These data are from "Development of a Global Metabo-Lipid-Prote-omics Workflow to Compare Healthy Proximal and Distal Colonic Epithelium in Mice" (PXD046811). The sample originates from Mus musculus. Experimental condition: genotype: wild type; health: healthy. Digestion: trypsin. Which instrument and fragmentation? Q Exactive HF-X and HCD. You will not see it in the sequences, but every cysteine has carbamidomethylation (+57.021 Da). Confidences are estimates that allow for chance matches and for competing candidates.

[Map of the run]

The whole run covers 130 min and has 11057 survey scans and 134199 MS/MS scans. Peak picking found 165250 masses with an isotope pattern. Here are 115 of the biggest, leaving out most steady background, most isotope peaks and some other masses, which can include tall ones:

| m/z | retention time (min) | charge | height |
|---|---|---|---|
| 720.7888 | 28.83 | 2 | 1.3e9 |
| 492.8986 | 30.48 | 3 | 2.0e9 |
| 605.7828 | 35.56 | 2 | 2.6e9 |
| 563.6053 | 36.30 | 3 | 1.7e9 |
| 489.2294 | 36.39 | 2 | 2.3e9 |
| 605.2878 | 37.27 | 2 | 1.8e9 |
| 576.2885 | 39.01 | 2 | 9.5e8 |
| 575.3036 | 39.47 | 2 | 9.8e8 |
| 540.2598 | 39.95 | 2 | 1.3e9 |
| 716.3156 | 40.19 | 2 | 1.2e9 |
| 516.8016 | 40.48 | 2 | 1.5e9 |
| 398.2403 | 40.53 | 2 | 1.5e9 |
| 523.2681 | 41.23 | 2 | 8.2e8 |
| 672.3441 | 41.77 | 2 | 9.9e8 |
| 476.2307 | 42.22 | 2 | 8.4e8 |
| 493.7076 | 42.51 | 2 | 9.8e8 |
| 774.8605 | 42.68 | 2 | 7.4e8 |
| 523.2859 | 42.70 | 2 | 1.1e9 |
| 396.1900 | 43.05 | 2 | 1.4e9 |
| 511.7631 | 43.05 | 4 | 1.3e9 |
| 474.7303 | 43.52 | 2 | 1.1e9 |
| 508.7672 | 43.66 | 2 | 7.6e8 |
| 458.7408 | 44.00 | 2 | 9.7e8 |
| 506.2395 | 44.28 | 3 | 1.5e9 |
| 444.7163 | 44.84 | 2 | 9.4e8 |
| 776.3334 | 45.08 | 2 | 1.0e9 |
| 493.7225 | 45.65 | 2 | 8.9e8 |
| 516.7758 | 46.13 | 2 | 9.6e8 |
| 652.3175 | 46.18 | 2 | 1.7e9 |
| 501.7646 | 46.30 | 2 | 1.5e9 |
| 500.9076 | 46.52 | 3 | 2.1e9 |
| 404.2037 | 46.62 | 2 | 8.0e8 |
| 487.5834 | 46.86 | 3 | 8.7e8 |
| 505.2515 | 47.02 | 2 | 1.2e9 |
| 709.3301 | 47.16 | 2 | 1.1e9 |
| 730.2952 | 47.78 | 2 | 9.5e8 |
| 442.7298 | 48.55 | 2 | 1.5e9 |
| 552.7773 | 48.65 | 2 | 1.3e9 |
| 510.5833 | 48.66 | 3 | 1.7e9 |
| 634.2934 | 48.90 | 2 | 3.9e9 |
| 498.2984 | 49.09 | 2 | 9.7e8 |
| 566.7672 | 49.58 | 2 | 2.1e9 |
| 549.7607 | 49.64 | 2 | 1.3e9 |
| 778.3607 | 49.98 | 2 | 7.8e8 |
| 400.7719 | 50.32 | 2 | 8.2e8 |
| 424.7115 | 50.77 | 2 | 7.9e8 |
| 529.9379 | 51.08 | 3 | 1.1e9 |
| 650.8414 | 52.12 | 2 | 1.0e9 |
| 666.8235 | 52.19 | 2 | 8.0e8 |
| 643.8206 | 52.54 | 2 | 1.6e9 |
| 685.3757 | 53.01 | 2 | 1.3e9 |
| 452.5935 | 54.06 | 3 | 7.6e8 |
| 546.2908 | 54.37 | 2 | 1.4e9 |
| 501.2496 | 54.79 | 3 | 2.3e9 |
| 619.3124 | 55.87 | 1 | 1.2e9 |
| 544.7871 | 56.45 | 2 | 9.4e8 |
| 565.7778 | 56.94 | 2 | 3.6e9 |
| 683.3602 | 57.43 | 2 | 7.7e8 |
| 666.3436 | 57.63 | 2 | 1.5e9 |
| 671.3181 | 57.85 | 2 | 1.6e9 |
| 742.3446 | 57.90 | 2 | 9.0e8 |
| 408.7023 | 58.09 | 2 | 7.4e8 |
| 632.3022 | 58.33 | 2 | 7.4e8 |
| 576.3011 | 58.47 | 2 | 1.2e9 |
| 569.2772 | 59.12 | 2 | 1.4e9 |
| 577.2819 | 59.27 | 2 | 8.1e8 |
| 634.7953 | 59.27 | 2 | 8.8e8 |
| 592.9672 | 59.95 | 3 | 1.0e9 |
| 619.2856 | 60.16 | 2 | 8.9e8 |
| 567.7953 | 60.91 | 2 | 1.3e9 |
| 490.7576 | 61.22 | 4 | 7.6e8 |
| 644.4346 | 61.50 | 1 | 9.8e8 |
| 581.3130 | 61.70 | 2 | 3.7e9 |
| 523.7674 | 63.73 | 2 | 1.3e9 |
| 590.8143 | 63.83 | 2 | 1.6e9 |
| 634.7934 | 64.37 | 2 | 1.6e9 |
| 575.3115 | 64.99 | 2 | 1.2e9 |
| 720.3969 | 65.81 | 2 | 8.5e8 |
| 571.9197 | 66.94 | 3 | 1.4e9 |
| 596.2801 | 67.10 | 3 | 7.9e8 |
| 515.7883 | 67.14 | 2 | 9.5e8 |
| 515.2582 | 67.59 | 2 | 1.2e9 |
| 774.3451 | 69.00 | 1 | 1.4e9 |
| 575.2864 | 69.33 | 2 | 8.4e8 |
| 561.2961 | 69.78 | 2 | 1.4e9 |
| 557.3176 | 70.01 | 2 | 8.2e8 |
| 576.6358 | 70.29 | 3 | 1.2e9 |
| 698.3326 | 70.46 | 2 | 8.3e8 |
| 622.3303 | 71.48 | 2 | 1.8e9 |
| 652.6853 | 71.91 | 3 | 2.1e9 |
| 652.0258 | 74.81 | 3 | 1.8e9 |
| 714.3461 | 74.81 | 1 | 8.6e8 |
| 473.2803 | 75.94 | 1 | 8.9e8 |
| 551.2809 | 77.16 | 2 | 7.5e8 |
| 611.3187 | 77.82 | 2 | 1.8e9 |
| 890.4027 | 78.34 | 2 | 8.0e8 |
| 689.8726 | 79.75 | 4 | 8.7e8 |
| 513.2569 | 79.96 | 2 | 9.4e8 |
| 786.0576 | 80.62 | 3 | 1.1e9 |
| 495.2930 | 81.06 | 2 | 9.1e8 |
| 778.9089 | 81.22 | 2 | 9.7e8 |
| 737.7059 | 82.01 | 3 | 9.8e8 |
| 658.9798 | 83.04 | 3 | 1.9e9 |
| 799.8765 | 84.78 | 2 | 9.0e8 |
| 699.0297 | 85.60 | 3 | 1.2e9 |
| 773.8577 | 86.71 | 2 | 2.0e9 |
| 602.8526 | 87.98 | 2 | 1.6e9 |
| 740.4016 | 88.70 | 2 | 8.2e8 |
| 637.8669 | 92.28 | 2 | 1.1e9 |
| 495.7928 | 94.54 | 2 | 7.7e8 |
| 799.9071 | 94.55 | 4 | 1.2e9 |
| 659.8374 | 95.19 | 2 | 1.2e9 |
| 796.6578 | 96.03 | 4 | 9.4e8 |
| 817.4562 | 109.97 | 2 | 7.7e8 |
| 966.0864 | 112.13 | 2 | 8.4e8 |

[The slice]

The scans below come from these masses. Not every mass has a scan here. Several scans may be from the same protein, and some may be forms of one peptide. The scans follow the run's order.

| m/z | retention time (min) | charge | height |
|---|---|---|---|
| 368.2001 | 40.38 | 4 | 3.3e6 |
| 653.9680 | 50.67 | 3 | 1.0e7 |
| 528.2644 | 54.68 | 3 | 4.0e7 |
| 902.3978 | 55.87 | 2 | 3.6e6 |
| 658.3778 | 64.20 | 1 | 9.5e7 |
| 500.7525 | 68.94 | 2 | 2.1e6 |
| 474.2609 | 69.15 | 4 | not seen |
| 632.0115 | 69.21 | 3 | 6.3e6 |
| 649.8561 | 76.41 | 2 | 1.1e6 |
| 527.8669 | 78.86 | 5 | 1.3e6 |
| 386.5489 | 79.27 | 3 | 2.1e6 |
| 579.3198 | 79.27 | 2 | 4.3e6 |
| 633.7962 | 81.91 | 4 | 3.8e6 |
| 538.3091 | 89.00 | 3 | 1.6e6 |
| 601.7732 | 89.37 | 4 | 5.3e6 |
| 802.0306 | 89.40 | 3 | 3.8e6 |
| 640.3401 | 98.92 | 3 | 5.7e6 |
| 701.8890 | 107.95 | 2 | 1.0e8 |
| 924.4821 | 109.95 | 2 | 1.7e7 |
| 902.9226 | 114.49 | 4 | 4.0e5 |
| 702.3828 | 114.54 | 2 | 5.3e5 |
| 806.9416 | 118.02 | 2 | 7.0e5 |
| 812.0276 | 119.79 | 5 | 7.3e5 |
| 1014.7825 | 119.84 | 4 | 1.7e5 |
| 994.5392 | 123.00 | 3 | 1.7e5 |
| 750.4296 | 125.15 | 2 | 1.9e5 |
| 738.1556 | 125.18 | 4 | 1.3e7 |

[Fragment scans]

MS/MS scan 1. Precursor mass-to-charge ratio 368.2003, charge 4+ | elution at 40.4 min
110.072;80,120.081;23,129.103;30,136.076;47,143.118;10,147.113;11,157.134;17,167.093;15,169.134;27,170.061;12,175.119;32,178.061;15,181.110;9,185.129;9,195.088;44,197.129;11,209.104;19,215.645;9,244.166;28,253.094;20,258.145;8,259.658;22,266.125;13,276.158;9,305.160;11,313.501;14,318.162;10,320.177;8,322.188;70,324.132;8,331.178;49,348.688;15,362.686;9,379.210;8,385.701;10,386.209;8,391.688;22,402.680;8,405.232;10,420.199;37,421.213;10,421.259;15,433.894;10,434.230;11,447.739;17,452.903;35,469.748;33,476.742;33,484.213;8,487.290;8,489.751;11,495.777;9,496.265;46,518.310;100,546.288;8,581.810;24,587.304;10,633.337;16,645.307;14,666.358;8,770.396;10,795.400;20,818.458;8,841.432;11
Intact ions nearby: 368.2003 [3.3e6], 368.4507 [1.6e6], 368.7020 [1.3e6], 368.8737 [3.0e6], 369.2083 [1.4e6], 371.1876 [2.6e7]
Peptide: IGHALHAHDPVFR [0.99]
Annotation: immonium H at 110.072, immonium F at 120.081, a_2 at 143.118, internal AL-28 at 157.134, internal GH-28 at 167.093, internal PV-28 at 169.134, y_1 at 175.119, internal HA-28 at 181.110, internal AL at 185.129, internal GH at 195.088, internal PV at 197.129, internal HA at 209.104, internal HD at 253.094, y_4^2+ at 259.658, internal GHA at 266.125, y_2-17 at 305.160, b_9^3+ at 318.162, y_2 at 322.188, internal AHD at 324.132, b_4 at 379.210, y_6^2+ at 385.701, y_3 at 421.259, y_11^3+ at 433.894, y_11^3+ isotope at 434.230, y_12^3+ at 452.903, b_9^2+ at 476.742, y_8^2+ at 489.751, y_4 at 518.310, y_9^2+ at 546.288, y_10^2+ at 581.810, y_5 at 633.337, y_6 at 770.396, y_7 at 841.432

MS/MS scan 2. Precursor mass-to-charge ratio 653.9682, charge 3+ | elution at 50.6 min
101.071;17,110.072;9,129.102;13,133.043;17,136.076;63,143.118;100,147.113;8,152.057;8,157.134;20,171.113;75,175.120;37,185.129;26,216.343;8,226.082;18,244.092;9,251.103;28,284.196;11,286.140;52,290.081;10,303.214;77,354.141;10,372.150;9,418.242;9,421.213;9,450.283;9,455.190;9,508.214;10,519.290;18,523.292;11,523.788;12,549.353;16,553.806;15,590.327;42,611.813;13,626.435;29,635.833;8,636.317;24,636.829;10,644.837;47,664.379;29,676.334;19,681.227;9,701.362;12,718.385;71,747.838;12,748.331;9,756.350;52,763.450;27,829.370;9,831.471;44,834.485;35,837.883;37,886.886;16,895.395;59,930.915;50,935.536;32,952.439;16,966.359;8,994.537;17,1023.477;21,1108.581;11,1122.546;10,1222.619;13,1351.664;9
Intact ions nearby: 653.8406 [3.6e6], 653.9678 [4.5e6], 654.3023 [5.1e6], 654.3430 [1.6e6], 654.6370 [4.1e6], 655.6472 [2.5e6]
Peptide: VADYCENNYIQATDKR [0.99]
Annotation: immonium Q at 101.071, immonium C(cam) at 133.043, immonium Y at 136.076, a_2 at 143.118, b_2 at 171.113, y_1 at 175.120, internal EN-18 at 226.082, internal EN at 244.092, b_3 at 286.140, internal CE at 290.081, y_2 at 303.214, y_3 at 418.242, y_4 at 519.290, y_5 at 590.327, y_10^2+ at 611.813, y_11^2+ at 676.334, y_6-17 at 701.362, y_6 at 718.385, y_12-17^2+ at 747.838, y_12^2+ at 756.350, y_13-17^2+ at 829.370, y_7 at 831.471, y_13^2+ at 837.883, y_14-17^2+ at 886.886, y_14^2+ at 895.395, y_15^2+ at 930.915, b_8 at 966.359, y_8 at 994.537, y_9 at 1108.581, y_10 at 1222.619, y_11 at 1351.664
Apparently also in the isolation window: AIVAGDQNVEYK (2+), giving y_1 at 147.113, b_2 at 185.129, b_3 at 284.196, y_8 at 952.439, y_9 at 1023.477, y_10 at 1122.546

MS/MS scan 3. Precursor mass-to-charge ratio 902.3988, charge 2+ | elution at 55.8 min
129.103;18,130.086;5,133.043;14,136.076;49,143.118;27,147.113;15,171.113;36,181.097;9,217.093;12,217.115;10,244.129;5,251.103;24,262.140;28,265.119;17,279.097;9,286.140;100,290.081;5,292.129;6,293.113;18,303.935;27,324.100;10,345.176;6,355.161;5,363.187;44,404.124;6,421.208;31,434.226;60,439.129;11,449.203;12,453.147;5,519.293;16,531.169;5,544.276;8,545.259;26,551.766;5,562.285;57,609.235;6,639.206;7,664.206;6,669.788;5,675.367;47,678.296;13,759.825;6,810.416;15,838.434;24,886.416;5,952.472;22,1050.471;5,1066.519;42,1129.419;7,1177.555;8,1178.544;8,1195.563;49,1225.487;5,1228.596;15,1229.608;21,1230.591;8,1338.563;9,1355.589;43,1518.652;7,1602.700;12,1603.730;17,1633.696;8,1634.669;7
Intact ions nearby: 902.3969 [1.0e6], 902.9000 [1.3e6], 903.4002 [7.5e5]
Against scan 2, this peptide measures about 156.10 Da lighter. Recurring here: scan 2's b_2 and b_3. Moved by the same mass: scan 2's y_2 to 147.113 (y_1 here), y_3 to 262.140 (y_2 here), y_4 to 363.187 (y_3 here), y_5 to 434.226 (y_4 here), y_6 to 562.285 (y_5 here).
Peptide: VADYCENNYIQATDK [0.99]
Annotation: y_1-18 at 129.103, y_1-17 at 130.086, immonium C(cam) at 133.043, immonium Y at 136.076, a_2 at 143.118, y_1 at 147.113, b_2 at 171.113, y_2-18 at 244.129, internal DY-28 at 251.103, y_2 at 262.140, internal DY at 279.097, b_3 at 286.140, internal CE at 290.081, internal YC at 324.100, y_3-18 at 345.176, y_3 at 363.187, internal CEN at 404.124, a_4 at 421.208, y_4 at 434.226, internal DYC at 439.129, b_4 at 449.203, internal YCE at 453.147, y_5-18 at 544.276, y_5-17 at 545.259, y_5 at 562.285, b_5 at 609.235, y_11-17^2+ at 669.788, y_6 at 675.367, y_11^2+ at 678.296, y_12^2+ at 759.825, y_7 at 838.434, y_8 at 952.472, y_9 at 1066.519, b_9 at 1129.419, y_10-18 at 1177.555, y_10-17 at 1178.544, y_10 at 1195.563, b_10-17 at 1225.487, y_11-17 at 1338.563, y_11 at 1355.589, y_12 at 1518.652, y_13 at 1633.696

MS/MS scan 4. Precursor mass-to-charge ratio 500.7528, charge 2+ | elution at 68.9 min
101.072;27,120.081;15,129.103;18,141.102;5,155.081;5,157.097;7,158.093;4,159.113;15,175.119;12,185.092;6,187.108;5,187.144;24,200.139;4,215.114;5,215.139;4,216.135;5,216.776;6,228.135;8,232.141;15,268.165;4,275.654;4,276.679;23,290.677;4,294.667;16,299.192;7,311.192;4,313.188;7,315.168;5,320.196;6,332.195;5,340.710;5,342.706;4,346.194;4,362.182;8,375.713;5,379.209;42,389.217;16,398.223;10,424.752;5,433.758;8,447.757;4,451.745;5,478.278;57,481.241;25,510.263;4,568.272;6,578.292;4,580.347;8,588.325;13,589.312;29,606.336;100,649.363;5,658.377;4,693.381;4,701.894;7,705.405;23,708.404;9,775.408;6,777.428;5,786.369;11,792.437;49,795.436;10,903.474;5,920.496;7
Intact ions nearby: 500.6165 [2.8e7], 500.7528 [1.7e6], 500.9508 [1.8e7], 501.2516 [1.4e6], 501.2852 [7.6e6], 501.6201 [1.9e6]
Peptide: TIFESEFK [0.90]
Annotation: immonium F at 120.081, y_1-18 at 129.103, a_2 at 187.144, b_2 at 215.139, y_4 at 510.263, b_5 at 578.292, y_6 at 786.369
Apparently also in the isolation window: PSKGPLQSVQVFGR (3+), giving y_1 at 175.119, b_2 at 185.092, y_2 at 232.141, b_3 at 313.188, y_3 at 379.209, y_4 at 478.278, b_6 at 580.347, y_5 at 606.336, y_6 at 705.405, b_7 at 708.404, y_7 at 792.437, b_8 at 795.436, y_8 at 920.496

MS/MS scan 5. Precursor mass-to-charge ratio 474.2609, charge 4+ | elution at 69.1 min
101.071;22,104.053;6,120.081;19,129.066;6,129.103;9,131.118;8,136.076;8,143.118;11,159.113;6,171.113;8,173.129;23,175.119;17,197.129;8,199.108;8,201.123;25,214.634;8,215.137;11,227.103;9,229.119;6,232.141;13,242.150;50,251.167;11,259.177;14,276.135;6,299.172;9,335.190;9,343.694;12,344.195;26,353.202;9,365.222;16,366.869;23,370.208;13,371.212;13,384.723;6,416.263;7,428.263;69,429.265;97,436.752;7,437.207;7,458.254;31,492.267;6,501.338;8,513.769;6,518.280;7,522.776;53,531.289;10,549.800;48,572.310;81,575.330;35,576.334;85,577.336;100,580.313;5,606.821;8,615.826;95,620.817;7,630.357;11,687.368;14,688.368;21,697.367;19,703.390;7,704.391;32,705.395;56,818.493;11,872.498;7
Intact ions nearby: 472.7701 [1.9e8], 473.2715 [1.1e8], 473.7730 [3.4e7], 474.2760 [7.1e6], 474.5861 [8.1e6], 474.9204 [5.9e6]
Peptide: GIHELFVPENKVDQIR [0.99]
Annotation: immonium Q at 101.071, immonium F at 120.081, a_2 at 143.118, b_2 at 171.113, y_1 at 175.119, y_9^3+ at 366.869, y_3 at 416.263, y_7^2+ at 436.752, y_8-18^2+ at 492.267, y_4 at 531.289, y_9^2+ at 549.800, y_5 at 630.357, b_6 at 697.367, y_7 at 872.498

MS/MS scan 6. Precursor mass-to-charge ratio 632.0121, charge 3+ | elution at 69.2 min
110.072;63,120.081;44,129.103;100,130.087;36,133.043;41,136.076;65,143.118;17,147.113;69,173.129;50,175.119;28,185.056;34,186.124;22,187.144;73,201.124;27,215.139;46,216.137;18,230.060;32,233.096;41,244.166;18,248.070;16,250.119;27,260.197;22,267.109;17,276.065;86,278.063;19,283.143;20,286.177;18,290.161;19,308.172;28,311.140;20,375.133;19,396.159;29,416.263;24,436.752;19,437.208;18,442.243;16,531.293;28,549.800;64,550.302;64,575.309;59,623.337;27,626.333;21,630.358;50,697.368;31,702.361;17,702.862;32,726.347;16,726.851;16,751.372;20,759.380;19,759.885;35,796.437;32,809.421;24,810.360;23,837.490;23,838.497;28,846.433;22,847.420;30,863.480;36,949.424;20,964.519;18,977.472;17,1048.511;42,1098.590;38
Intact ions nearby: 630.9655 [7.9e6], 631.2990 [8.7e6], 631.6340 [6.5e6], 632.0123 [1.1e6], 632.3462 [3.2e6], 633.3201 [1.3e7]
The same neutral mass as scan 5, at another charge and at about the same time. Shared peaks include scan 5's b_6, y_1, y_3, y_4, y_5, y_7^2+ and y_9^2+.
Peptide: GIHELFVPENKVDQIR [0.99]
Annotation: immonium H at 110.072, immonium F at 120.081, a_2 at 143.118, y_1 at 175.119, b_3-18 at 290.161, b_3 at 308.172, y_3 at 416.263, y_7^2+ at 436.752, y_4 at 531.293, y_9^2+ at 549.800, b_5 at 550.302, y_14^3+ at 575.309, prec-17^3+ at 626.333, y_5 at 630.358, b_6 at 697.368, b_7 at 796.437, y_9 at 1098.590

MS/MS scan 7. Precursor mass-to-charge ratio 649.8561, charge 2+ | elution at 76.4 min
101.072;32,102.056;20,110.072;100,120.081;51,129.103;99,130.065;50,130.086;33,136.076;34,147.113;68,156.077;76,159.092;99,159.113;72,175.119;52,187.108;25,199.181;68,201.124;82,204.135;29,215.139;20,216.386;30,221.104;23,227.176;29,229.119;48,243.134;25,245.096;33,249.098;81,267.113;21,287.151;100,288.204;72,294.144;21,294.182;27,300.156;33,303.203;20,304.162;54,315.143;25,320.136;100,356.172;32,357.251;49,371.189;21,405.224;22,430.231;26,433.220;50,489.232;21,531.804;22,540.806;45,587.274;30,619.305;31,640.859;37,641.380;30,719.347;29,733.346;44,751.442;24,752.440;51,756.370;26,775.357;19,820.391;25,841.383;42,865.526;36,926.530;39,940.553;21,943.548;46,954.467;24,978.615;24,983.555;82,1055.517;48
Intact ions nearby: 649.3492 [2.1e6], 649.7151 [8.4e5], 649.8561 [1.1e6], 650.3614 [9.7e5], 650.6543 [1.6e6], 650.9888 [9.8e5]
Peptide: AFHSAVSLEPIK [0.60]
Annotation: immonium E at 102.056, immonium H at 110.072, immonium F at 120.081, y_1-18 at 129.103, y_1-17 at 130.086, y_1 at 147.113, b_3 at 356.172, y_3 at 357.251, y_10-18^2+ at 531.804, y_10^2+ at 540.806, prec-18^2+ at 640.859, y_9 at 943.548

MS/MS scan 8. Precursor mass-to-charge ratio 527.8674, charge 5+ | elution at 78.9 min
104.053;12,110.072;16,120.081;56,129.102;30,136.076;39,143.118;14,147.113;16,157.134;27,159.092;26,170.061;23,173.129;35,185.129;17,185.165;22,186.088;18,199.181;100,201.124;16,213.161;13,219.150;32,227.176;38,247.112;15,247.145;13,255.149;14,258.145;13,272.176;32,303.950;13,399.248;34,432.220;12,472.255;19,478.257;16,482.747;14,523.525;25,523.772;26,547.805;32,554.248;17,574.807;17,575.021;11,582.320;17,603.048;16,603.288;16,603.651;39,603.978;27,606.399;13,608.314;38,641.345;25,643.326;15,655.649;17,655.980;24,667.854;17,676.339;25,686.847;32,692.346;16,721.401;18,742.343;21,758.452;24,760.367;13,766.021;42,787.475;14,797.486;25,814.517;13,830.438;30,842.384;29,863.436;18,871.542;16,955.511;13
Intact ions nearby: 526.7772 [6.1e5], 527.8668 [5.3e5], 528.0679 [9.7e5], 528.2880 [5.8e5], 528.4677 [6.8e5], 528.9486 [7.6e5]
Peptide: ILLAMEHGNHFSLGCPHLGYAAAR [0.90]
Annotation: immonium M at 104.053, immonium H at 110.072, immonium F at 120.081, immonium Y at 136.076, a_2 at 199.181, b_2 at 227.176, internal SLG at 258.145, y_9^2+ at 478.257, y_6 at 608.314, y_12^2+ at 643.326, y_18^3+ at 655.649, y_18^3+ isotope at 655.980, y_13^2+ at 686.847, y_7 at 721.401, y_20^3+ at 742.343, y_14^2+ at 760.367, y_21^3+ at 766.021, y_9 at 955.511

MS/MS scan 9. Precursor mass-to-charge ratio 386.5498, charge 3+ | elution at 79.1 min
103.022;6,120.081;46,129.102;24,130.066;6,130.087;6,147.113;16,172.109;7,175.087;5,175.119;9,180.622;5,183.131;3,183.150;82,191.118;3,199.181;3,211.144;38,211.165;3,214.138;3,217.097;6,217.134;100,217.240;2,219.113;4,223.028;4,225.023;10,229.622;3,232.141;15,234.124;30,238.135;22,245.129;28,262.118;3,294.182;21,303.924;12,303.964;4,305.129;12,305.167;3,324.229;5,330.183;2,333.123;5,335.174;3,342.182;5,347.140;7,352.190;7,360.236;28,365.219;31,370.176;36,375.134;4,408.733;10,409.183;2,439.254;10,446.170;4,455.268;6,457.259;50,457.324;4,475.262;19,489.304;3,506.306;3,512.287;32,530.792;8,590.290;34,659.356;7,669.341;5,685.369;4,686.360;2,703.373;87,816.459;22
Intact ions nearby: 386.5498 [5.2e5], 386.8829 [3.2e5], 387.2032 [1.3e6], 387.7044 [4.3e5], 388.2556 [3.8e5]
Peptide: MLPLSERPSK [0.90]
Annotation: y_1-18 at 129.102, y_1-17 at 130.087, y_1 at 147.113, a_2 at 217.134, b_2 at 245.129, internal LPL at 324.229, b_3 at 342.182, y_6^2+ at 352.190, y_7^2+ at 408.733, b_4 at 455.268, y_8^2+ at 457.259, y_6-18 at 685.369, y_6 at 703.373, y_7 at 816.459

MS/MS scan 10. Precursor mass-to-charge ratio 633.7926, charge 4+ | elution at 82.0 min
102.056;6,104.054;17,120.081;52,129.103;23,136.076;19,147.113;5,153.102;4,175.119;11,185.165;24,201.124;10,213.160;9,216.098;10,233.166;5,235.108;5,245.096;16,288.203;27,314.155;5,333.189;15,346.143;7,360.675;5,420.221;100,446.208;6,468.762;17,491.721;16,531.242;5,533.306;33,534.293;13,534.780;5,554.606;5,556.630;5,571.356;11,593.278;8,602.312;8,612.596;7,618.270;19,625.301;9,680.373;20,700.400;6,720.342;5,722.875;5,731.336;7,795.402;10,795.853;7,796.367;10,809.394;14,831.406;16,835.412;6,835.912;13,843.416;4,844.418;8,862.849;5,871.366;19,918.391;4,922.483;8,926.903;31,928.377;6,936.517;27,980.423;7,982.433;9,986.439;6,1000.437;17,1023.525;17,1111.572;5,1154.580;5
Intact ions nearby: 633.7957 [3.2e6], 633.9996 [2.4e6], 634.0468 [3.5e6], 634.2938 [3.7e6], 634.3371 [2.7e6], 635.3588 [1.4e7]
Peptide: KAMDFYDPARHEEFDFISGTR [0.90]
Annotation: immonium E at 102.056, immonium M at 104.054, immonium F at 120.081, immonium Y at 136.076, y_1 at 175.119, internal IS at 201.124, b_3-17 at 314.155, y_3 at 333.189, y_4 at 420.221, b_4 at 446.208, y_5 at 533.306, y_14^3+ at 554.606, b_5 at 593.278, b_15^3+ at 618.270, y_6 at 680.373, internal PARHEE at 720.342, b_12^2+ at 731.336, y_7 at 795.402, b_13^2+ at 795.853, y_14^2+ at 831.406, b_7 at 871.366, b_15-17^2+ at 918.391, b_15^2+ at 926.903, b_16^2+ at 1000.437
Apparently also in the isolation window: PM[+15.9949]TLGYWDIR (2+), giving b_2 at 245.096, y_2 at 288.203, b_3 at 346.143, y_6 at 809.394, y_7 at 922.483, b_8 at 980.423, y_8 at 1023.525

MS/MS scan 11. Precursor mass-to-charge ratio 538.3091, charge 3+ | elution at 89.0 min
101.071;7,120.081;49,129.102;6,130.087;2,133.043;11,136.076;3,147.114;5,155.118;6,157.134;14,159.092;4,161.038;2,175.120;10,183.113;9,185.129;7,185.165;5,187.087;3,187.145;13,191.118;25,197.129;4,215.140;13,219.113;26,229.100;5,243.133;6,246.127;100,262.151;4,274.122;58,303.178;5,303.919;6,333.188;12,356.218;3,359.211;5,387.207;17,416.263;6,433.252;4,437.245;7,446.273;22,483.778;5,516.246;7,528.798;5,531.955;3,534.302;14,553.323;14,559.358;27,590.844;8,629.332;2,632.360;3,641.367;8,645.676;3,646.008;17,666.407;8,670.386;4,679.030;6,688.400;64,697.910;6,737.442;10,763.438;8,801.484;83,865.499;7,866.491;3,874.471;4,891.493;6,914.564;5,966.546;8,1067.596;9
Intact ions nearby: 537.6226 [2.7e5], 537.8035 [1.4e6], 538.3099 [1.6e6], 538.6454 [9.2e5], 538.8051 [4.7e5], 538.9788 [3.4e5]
Peptide: FALTLTTQALHIQR [0.99]
Annotation: immonium Q at 101.071, immonium F at 120.081, y_1 at 175.120, a_2 at 191.118, b_2 at 219.113, y_2 at 303.178, y_3 at 416.263, y_8^2+ at 483.778, y_9^2+ at 534.302, y_4 at 553.323, y_10^2+ at 590.844, y_11-18^2+ at 632.360, y_11^2+ at 641.367, y_5 at 666.407, y_12^2+ at 697.910, y_6 at 737.442, y_7 at 865.499, y_8 at 966.546, y_9 at 1067.596
Apparently also in the isolation window: CLIEILASR (2+), giving y_2 at 262.151, b_2 at 274.122, y_3 at 333.188, b_3 at 387.207, y_4 at 446.273, b_4 at 516.246, y_5 at 559.358, b_5 at 629.332, y_6 at 688.400, y_7 at 801.484, y_8 at 914.564

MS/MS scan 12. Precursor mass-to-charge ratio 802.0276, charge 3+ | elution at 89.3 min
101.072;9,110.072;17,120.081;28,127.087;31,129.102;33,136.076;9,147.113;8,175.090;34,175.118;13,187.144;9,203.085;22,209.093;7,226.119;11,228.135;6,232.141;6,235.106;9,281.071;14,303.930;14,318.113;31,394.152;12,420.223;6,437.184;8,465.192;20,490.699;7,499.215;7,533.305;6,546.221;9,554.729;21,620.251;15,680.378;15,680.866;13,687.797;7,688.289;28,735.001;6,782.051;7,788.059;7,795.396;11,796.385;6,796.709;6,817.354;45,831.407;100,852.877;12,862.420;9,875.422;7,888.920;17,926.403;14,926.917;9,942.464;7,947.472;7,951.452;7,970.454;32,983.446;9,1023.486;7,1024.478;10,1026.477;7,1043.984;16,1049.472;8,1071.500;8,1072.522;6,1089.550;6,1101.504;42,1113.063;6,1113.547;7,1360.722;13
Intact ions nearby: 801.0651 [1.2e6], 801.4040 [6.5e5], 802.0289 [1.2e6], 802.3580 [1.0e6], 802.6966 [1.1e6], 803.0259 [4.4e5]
Compared with scan 10, this peptide measures about 128.08 Da lighter. Shared peaks include scan 10's y_1, y_4, y_5, y_6, y_7 and y_14^2+.
Peptide: AMDFYDPARHEEFDFISGTR [0.99]
Annotation: immonium H at 110.072, immonium F at 120.081, immonium Y at 136.076, a_2 at 175.090, y_1 at 175.118, b_2 at 203.085, b_3 at 318.113, y_4 at 420.223, y_5 at 533.305, y_6 at 680.378, y_7 at 795.396, y_14^2+ at 831.407, y_15^2+ at 888.920, y_8 at 942.464, y_16^2+ at 970.454, y_17^2+ at 1043.984, y_9 at 1071.500, y_18^2+ at 1101.504

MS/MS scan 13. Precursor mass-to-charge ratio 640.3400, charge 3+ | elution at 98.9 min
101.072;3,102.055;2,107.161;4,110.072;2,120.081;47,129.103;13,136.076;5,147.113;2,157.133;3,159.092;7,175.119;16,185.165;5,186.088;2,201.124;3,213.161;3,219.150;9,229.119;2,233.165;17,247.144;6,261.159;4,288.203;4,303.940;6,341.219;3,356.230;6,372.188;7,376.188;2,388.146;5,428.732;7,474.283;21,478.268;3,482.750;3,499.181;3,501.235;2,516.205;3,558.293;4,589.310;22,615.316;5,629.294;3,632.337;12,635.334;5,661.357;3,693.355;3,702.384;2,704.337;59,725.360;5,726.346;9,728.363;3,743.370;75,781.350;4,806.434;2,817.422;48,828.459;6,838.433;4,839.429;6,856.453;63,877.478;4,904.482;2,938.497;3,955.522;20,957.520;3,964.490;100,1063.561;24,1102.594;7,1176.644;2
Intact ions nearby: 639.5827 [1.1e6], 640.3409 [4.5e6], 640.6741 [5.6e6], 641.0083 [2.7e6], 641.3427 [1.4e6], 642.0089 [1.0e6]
Peptide: KVQSDGQIVFIDDWIR [0.99]
Annotation: immonium Q at 101.072, immonium F at 120.081, immonium W at 159.092, y_1 at 175.119, internal IV-28 at 185.165, internal GQ at 186.088, internal ID-28 at 201.124, internal IV at 213.161, internal VF-28 at 219.150, internal ID at 229.119, internal FI-28 at 233.165, internal VF at 247.144, internal FI at 261.159, y_2 at 288.203, internal QIV at 341.219, b_3 at 356.230, b_7^2+ at 372.188, internal FID at 376.188, internal QSDG at 388.146, b_8^2+ at 428.732, y_3 at 474.283, b_9^2+ at 478.268, y_7^2+ at 482.750, b_5 at 558.293, y_4 at 589.310, b_6 at 615.316, y_5 at 704.337, b_7-18 at 725.360, b_7-17 at 726.346, b_7 at 743.370, y_6 at 817.422, a_8 at 828.459, b_8-17 at 839.429, b_8 at 856.453, b_9-17 at 938.497, b_9 at 955.522, y_7 at 964.490, y_8 at 1063.561, b_10 at 1102.594, y_9 at 1176.644

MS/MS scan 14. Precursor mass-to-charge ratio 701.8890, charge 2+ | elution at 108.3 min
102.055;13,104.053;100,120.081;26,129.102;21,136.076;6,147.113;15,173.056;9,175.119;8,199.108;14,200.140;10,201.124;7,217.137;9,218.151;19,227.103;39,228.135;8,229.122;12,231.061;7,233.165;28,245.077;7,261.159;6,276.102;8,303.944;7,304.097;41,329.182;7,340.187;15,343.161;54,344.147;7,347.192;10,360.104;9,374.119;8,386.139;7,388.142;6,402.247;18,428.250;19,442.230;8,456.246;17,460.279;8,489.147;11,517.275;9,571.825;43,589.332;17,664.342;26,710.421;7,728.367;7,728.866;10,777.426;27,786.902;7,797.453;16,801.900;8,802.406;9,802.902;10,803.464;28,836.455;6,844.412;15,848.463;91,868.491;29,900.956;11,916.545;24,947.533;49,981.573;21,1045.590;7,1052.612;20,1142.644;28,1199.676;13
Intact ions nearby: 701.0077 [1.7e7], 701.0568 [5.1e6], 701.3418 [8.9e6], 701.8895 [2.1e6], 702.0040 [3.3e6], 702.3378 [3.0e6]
Peptide: LDNLVAIFDINR [0.99]
Annotation: immonium F at 120.081, y_1 at 175.119, a_2 at 201.124, b_2 at 229.122, b_3 at 343.161, y_3 at 402.247, a_4 at 428.250, internal DNLV at 442.230, b_4 at 456.246, y_4 at 517.275, y_5 at 664.342, y_6 at 777.426, y_7 at 848.463, b_8-18 at 868.491, y_8 at 947.533
Apparently also in the isolation window: DGMLDDEEFALASHLIEAK (3+), giving y_1 at 147.113, b_2 at 173.056, y_2 at 218.151, b_3 at 304.097, y_3 at 347.192, y_4 at 460.279, y_6 at 710.421, y_7 at 797.453, y_9 at 981.573, y_10 at 1052.612, y_11 at 1199.676

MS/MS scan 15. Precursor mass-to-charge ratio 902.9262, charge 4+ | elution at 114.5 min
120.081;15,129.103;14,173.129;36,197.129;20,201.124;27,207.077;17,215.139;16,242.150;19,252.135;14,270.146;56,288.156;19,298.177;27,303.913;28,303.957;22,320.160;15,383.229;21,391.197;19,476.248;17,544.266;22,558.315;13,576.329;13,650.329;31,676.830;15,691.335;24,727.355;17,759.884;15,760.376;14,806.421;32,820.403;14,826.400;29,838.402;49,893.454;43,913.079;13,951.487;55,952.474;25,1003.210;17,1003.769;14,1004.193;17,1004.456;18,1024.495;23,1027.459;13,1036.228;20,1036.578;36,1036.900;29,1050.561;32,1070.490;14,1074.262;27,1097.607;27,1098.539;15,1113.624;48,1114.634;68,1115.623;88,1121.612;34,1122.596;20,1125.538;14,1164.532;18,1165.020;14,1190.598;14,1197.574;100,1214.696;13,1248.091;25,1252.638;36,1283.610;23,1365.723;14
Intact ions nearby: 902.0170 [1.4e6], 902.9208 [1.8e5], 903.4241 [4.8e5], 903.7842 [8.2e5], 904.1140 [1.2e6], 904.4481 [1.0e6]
Peptide: ISSIQATTAAGSGHP[+15.9949]T[-18.0106]SCCSAAEIMAVLFFHTMR [0.35]
Annotation: immonium F at 120.081, a_2 at 173.129, b_2 at 201.124, b_3-18 at 270.146, b_3 at 288.156, b_4-18 at 383.229, y_7^2+ at 476.248, y_4 at 544.266, y_5 at 691.335, y_6-18 at 820.403, y_6 at 838.402, y_7 at 951.487, y_29^3+ at 1027.459, y_8 at 1050.561, y_9 at 1121.612, y_10 at 1252.638, y_11 at 1365.723

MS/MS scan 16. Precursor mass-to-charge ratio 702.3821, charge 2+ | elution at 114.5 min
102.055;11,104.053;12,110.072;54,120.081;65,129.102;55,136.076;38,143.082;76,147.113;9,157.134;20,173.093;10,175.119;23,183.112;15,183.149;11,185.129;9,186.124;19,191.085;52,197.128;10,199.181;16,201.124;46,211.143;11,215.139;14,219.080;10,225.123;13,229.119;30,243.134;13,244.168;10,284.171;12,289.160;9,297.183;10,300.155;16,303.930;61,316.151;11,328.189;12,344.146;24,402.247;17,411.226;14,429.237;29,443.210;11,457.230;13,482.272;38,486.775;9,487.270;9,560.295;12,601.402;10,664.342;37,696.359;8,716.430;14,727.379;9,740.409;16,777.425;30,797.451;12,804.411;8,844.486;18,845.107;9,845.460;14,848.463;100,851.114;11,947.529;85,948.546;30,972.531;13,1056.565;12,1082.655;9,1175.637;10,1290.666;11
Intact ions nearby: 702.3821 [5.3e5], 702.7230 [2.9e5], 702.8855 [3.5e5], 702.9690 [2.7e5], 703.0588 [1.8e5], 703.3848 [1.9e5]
Relative to scan 14, this peptide measures about 0.99 Da heavier. The peaks in common include scan 14's b_2, y_1, y_3, y_5, y_6, y_7 and y_8. Moved by the same mass: scan 14's b_3 to 344.146, b_4 to 457.230.
Peptide: LDN[+0.9840]LVAIFDINR [0.99]
Annotation: immonium F at 120.081, y_1 at 175.119, a_2 at 201.124, b_2 at 229.119, y_2 at 289.160, a_3 at 316.151, internal N[+0.9840]LV at 328.189, b_3 at 344.146, y_3 at 402.247, a_4 at 429.237, b_4 at 457.230, y_5 at 664.342, b_7 at 740.409, y_6 at 777.425, y_7 at 848.463, y_8 at 947.529, y_10 at 1175.637, y_11 at 1290.666

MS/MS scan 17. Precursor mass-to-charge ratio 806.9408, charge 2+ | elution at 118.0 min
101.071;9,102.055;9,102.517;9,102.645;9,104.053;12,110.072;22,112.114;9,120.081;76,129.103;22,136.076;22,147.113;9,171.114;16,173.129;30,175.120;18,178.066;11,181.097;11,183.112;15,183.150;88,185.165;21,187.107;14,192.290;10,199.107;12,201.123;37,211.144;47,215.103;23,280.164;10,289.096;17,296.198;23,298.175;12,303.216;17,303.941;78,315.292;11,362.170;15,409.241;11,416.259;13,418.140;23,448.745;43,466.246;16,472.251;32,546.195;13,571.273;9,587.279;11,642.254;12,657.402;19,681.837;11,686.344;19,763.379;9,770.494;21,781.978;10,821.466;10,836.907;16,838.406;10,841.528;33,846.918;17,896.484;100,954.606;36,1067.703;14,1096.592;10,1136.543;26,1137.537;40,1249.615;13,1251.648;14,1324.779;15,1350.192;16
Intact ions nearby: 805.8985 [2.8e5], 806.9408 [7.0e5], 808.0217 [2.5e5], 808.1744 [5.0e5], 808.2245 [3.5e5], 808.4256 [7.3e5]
Peptide: CQEQLLALLQALGR [0.90]
Annotation: immonium Q at 101.071, immonium E at 102.055, y_1 at 175.120, b_2 at 289.096, y_4 at 416.259, b_3 at 418.140, b_4 at 546.195, b_5-17 at 642.254, y_6 at 657.402, y_7 at 770.494, y_8 at 841.528, y_9 at 954.606, y_10 at 1067.703, b_11-17 at 1251.648, y_12 at 1324.779

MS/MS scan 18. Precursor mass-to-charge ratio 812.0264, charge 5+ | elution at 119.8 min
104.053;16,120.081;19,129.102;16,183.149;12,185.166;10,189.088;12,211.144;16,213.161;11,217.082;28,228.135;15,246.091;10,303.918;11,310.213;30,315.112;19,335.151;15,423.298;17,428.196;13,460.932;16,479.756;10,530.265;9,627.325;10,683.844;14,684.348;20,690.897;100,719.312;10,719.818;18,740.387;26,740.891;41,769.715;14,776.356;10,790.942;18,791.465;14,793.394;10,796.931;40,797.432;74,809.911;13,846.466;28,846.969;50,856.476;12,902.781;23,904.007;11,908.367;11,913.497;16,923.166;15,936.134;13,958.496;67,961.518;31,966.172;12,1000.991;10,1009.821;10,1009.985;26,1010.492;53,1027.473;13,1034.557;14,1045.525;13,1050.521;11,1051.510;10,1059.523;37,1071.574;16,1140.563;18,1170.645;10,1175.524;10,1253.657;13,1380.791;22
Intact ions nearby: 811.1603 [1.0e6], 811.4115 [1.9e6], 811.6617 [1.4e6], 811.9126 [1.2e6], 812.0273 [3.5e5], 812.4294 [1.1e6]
Peptide: EKEYLQTLHFDTLLDDGVINMSIPIVLPVSADDKAR [0.90]
Annotation: immonium M at 104.053, immonium F at 120.081, internal PIV at 310.213, internal IPIV at 423.298, y_13^3+ at 460.932, y_9^2+ at 479.756, y_13^2+ at 690.897, y_15^2+ at 790.942, b_13^2+ at 809.911, y_16^2+ at 856.476, y_17^2+ at 913.497, y_26^3+ at 923.166, y_9 at 958.496, y_18-17^2+ at 961.518, b_17-18^2+ at 1000.991, b_17^2+ at 1009.985, b_17^2+ isotope at 1010.492, b_18-18^2+ at 1050.521, b_18^2+ at 1059.523, y_10 at 1071.574, y_11 at 1170.645, y_13 at 1380.791

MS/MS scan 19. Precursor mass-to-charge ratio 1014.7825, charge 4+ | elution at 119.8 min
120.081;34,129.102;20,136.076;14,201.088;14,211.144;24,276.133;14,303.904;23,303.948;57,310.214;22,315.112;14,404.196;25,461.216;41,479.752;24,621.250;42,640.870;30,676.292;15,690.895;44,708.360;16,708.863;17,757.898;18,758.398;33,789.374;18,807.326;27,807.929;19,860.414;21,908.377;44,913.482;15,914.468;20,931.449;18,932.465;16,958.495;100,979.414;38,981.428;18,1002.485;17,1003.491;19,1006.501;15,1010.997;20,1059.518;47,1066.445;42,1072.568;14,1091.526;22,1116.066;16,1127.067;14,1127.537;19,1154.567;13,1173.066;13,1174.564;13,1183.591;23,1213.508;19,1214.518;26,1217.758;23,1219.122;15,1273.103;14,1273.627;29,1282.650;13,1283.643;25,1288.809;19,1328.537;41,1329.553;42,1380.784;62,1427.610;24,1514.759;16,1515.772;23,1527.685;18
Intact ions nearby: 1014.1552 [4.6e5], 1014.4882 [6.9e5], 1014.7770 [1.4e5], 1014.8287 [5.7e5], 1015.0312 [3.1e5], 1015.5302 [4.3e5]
The same neutral mass as scan 18, at another charge and at about the same time. The peaks in common include that scan's b_18^2+, y_9, y_9^2+, y_13 and y_13^2+.
Peptide: EKEYLQTLHFDTLLDDGVINMSIPIVLPVSADDKAR [0.60]
Annotation: immonium F at 120.081, immonium Y at 136.076, internal PIV at 310.214, y_9^2+ at 479.752, y_13^2+ at 690.895, y_9 at 958.495, b_18^2+ at 1059.518, b_19^2+ at 1116.066, b_22-18^2+ at 1273.103, y_13 at 1380.784

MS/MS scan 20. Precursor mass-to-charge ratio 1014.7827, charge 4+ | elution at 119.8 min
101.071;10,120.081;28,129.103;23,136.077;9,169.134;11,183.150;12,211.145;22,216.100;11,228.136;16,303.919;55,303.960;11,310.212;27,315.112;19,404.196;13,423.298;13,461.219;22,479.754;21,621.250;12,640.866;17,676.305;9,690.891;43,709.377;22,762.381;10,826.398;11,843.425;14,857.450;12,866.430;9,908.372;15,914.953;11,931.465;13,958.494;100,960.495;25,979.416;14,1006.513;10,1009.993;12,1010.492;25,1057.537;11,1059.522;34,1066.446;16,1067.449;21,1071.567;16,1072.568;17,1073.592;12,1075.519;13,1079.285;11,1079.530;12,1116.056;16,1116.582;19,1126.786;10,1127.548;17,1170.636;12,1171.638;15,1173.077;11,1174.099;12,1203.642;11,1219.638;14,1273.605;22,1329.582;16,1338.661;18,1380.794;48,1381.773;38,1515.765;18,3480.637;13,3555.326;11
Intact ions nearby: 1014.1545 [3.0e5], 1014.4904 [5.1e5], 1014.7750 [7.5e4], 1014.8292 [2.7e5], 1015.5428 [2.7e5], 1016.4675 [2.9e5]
The same neutral mass as scan 18, at another charge and at about the same time. Shared peaks include scan 18's b_17^2+, b_18^2+, y_9, y_9^2+, y_10, y_11, y_13 and y_13^2+.
Peptide: EKEYLQTLHFDTLLDDGVINMSIPIVLPVSADDKAR [0.90]
Annotation: immonium Q at 101.071, immonium F at 120.081, immonium Y at 136.077, internal PIV at 310.212, internal IPIV at 423.298, y_9^2+ at 479.754, y_13^2+ at 690.891, y_7 at 762.381, y_8-18 at 843.425, b_14-18^2+ at 857.450, b_15-18^2+ at 914.953, y_9 at 958.494, b_17^2+ at 1009.993, b_17^2+ isotope at 1010.492, b_18^2+ at 1059.522, y_10 at 1071.567, y_10 isotope at 1072.568, b_19^2+ at 1116.056, y_11 at 1170.636, y_11 isotope at 1171.638, b_20^2+ at 1173.077, y_23^2+ at 1219.638, b_22-17^2+ at 1273.605, b_23^2+ at 1338.661, y_13 at 1380.794

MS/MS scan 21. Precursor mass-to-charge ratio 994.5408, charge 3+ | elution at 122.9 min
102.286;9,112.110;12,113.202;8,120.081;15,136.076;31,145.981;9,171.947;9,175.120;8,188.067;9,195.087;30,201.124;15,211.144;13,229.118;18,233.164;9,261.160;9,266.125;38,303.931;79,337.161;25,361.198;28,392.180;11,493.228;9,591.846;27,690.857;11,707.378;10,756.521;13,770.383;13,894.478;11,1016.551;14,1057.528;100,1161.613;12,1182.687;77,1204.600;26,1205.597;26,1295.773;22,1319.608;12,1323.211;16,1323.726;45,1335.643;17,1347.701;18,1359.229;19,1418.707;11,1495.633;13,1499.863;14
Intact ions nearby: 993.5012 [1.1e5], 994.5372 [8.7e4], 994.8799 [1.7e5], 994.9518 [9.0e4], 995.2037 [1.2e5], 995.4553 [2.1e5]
Peptide: GHAAPILYAVW[+31.9898]AEAGFLPEAELLNLRK [0.35]
Annotation: immonium F at 120.081, immonium Y at 136.076, b_2 at 195.087, b_3 at 266.125, b_4 at 337.161, y_10^2+ at 591.846, y_6 at 756.521, b_15^2+ at 770.383, b_9 at 894.478, y_20^2+ at 1161.613, y_10 at 1182.687, y_11 at 1295.773, y_23^2+ at 1323.211, y_13 at 1499.863

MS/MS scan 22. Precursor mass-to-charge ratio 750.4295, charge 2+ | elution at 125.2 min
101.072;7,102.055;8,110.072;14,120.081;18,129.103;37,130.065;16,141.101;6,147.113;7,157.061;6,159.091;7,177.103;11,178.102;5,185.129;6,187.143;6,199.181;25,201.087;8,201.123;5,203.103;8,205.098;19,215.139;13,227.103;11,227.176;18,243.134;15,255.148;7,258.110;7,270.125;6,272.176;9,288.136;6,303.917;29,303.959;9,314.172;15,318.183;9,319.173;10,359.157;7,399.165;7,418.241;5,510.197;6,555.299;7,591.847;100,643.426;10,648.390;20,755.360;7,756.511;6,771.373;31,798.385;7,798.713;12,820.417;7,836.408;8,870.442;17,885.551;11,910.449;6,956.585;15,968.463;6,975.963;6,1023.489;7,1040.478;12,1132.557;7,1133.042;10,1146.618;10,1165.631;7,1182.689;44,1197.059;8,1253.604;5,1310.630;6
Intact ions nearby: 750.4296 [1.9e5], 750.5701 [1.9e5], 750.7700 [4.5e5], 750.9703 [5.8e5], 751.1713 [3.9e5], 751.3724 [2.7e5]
Peptide: GFLPEAELLNLRK [0.99]
Annotation: immonium E at 102.055, immonium F at 120.081, y_1-18 at 129.103, y_1 at 147.113, a_2 at 177.103, b_2 at 205.098, internal AEL at 314.172, b_3 at 318.183, y_10^2+ at 591.847, y_5 at 643.426, y_11^2+ at 648.390, y_6 at 756.511, y_7 at 885.551, y_8 at 956.585, y_10 at 1182.689

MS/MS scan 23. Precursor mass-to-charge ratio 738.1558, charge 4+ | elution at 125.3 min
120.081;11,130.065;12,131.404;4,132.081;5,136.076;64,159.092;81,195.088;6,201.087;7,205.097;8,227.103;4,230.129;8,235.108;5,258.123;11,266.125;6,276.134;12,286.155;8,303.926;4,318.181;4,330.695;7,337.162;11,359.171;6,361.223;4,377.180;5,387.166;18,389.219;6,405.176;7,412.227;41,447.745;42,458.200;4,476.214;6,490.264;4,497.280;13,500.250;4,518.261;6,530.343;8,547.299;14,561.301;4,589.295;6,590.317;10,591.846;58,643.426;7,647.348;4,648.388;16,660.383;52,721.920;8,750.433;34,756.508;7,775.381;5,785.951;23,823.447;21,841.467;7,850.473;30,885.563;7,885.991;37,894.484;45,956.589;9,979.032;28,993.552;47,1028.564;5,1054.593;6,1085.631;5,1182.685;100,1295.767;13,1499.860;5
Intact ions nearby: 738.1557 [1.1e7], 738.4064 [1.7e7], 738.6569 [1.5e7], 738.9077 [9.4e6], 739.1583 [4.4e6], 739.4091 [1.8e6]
Compared with scan 22, the neutral mass is about 1449.75 Da heavier. The two peak together, so the shorter may have broken off the longer in the ion source. Shared peaks include that scan's y_5, y_6, y_8, y_10, y_10^2+ and y_11^2+.
Peptide: GHAAPILYAVWAEAGFLPEAELLNLRK [0.99]
Annotation: immonium F at 120.081, immonium Y at 136.076, immonium W at 159.092, b_2 at 195.088, internal AE at 201.087, internal GF at 205.097, internal PE at 227.103, internal WA-28 at 230.129, internal YA at 235.108, internal WA at 258.123, b_3 at 266.125, internal AGF at 276.134, internal VW at 286.155, internal GFL at 318.181, b_7^2+ at 330.695, b_4 at 337.162, internal WAE at 387.166, internal AGFL at 389.219, internal EAGF at 405.176, b_8^2+ at 412.227, b_9^2+ at 447.745, internal WAEA at 458.200, b_10^2+ at 497.280, y_4 at 530.343, b_6 at 547.299, b_11^2+ at 590.317, y_10^2+ at 591.846, y_5 at 643.426, y_11^2+ at 648.388, b_7 at 660.383, y_12^2+ at 721.920, y_13^2+ at 750.433, y_6 at 756.508, y_14^2+ at 785.951, b_8 at 823.447, y_15-18^2+ at 841.467, y_15^2+ at 850.473, y_16^2+ at 885.991, b_9 at 894.484, y_8 at 956.589, y_17^2+ at 979.032, b_10 at 993.552, y_18^2+ at 1028.564, y_9 at 1085.631, y_10 at 1182.685, y_11 at 1295.767, y_13 at 1499.860

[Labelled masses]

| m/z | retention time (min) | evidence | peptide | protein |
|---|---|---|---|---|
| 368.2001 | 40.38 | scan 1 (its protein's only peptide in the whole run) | IGHALHAHDPVFR | Phyhd1 (rests on one peptide) |
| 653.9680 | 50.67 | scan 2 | VADYCENNYIQATDKR | Abi1 |
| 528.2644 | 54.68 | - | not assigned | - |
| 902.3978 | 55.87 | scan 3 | VADYCENNYIQATDK | Abi1 |
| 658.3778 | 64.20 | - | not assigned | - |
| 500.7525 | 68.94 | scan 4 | TIFESEFK | Cd48 |
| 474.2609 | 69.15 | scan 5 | GIHELFVPENKVDQIR | Papss2 |
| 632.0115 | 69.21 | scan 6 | GIHELFVPENKVDQIR | Papss2 |
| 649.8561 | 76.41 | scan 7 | AFHSAVSLEPIK (uncertain) | Strap, if the peptide is right |
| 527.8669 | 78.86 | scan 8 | ILLAMEHGNHFSLGCPHLGYAAAR | Sphk2 |
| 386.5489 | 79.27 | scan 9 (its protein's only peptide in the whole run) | MLPLSERPSK | Irf2 (rests on one peptide) |
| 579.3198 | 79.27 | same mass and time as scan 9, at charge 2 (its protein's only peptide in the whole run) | MLPLSERPSK | Irf2 (rests on one peptide) |
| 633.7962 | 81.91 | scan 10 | KAMDFYDPARHEEFDFISGTR | Papss2 |
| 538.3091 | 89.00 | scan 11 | FALTLTTQALHIQR | Sphk2 |
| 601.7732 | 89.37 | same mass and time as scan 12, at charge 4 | AMDFYDPARHEEFDFISGTR | Papss2 |
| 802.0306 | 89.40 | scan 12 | AMDFYDPARHEEFDFISGTR | Papss2 |
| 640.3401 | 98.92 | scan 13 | KVQSDGQIVFIDDWIR | Dhx9 |
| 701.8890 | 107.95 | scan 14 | LDNLVAIFDINR | Tkt |
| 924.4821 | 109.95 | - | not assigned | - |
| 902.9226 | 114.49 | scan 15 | ISSIQATTAAGSGHP[+15.9949]T[-18.0106]SCCSAAEIMAVLFFHTMR (only a guess) | Tkt, if the peptide is right |
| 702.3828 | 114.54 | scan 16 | LDN[+0.9840]LVAIFDINR | Tkt |
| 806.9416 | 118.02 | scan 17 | CQEQLLALLQALGR | Nbeal2 |
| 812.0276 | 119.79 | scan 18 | EKEYLQTLHFDTLLDDGVINMSIPIVLPVSADDKAR | a variant or close relative of Papss2 |
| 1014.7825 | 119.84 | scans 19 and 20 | EKEYLQTLHFDTLLDDGVINMSIPIVLPVSADDKAR | a variant or close relative of Papss2 |
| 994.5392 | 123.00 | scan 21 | GHAAPILYAVW[+31.9898]AEAGFLPEAELLNLRK (only a guess) | Tkt, if the peptide is right |
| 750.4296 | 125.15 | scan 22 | GFLPEAELLNLRK | Tkt |
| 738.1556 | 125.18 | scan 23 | GHAAPILYAVWAEAGFLPEAELLNLRK | Tkt |

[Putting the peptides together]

- Scans 2 and 3: 2 peptides of Abl interactor 1 (Abi1, Q8CBW3). These scans cover residues 29-44 of its 481 residues.
- Scans 5, 6, 10, 12, 18 and 20: 4 peptides of Bifunctional 3'-phosphoadenosine 5'-phosphosulfate synthase 2 (Papss2, O88428) or of its close relatives. Scan 19 may belong here too.
- Scans 8 and 11: 2 peptides of Sphingosine kinase 2 (Sphk2, Q9JIA7). These scans cover residues 30-43 and 547-570 of its 617 residues.
- Scans 14, 16, 22 and 23: 3 peptides of Transketolase (Tkt, P40142). These scans cover residues 76-102 and 175-186 of its 623 residues. Scans 15 and 21 may belong here too.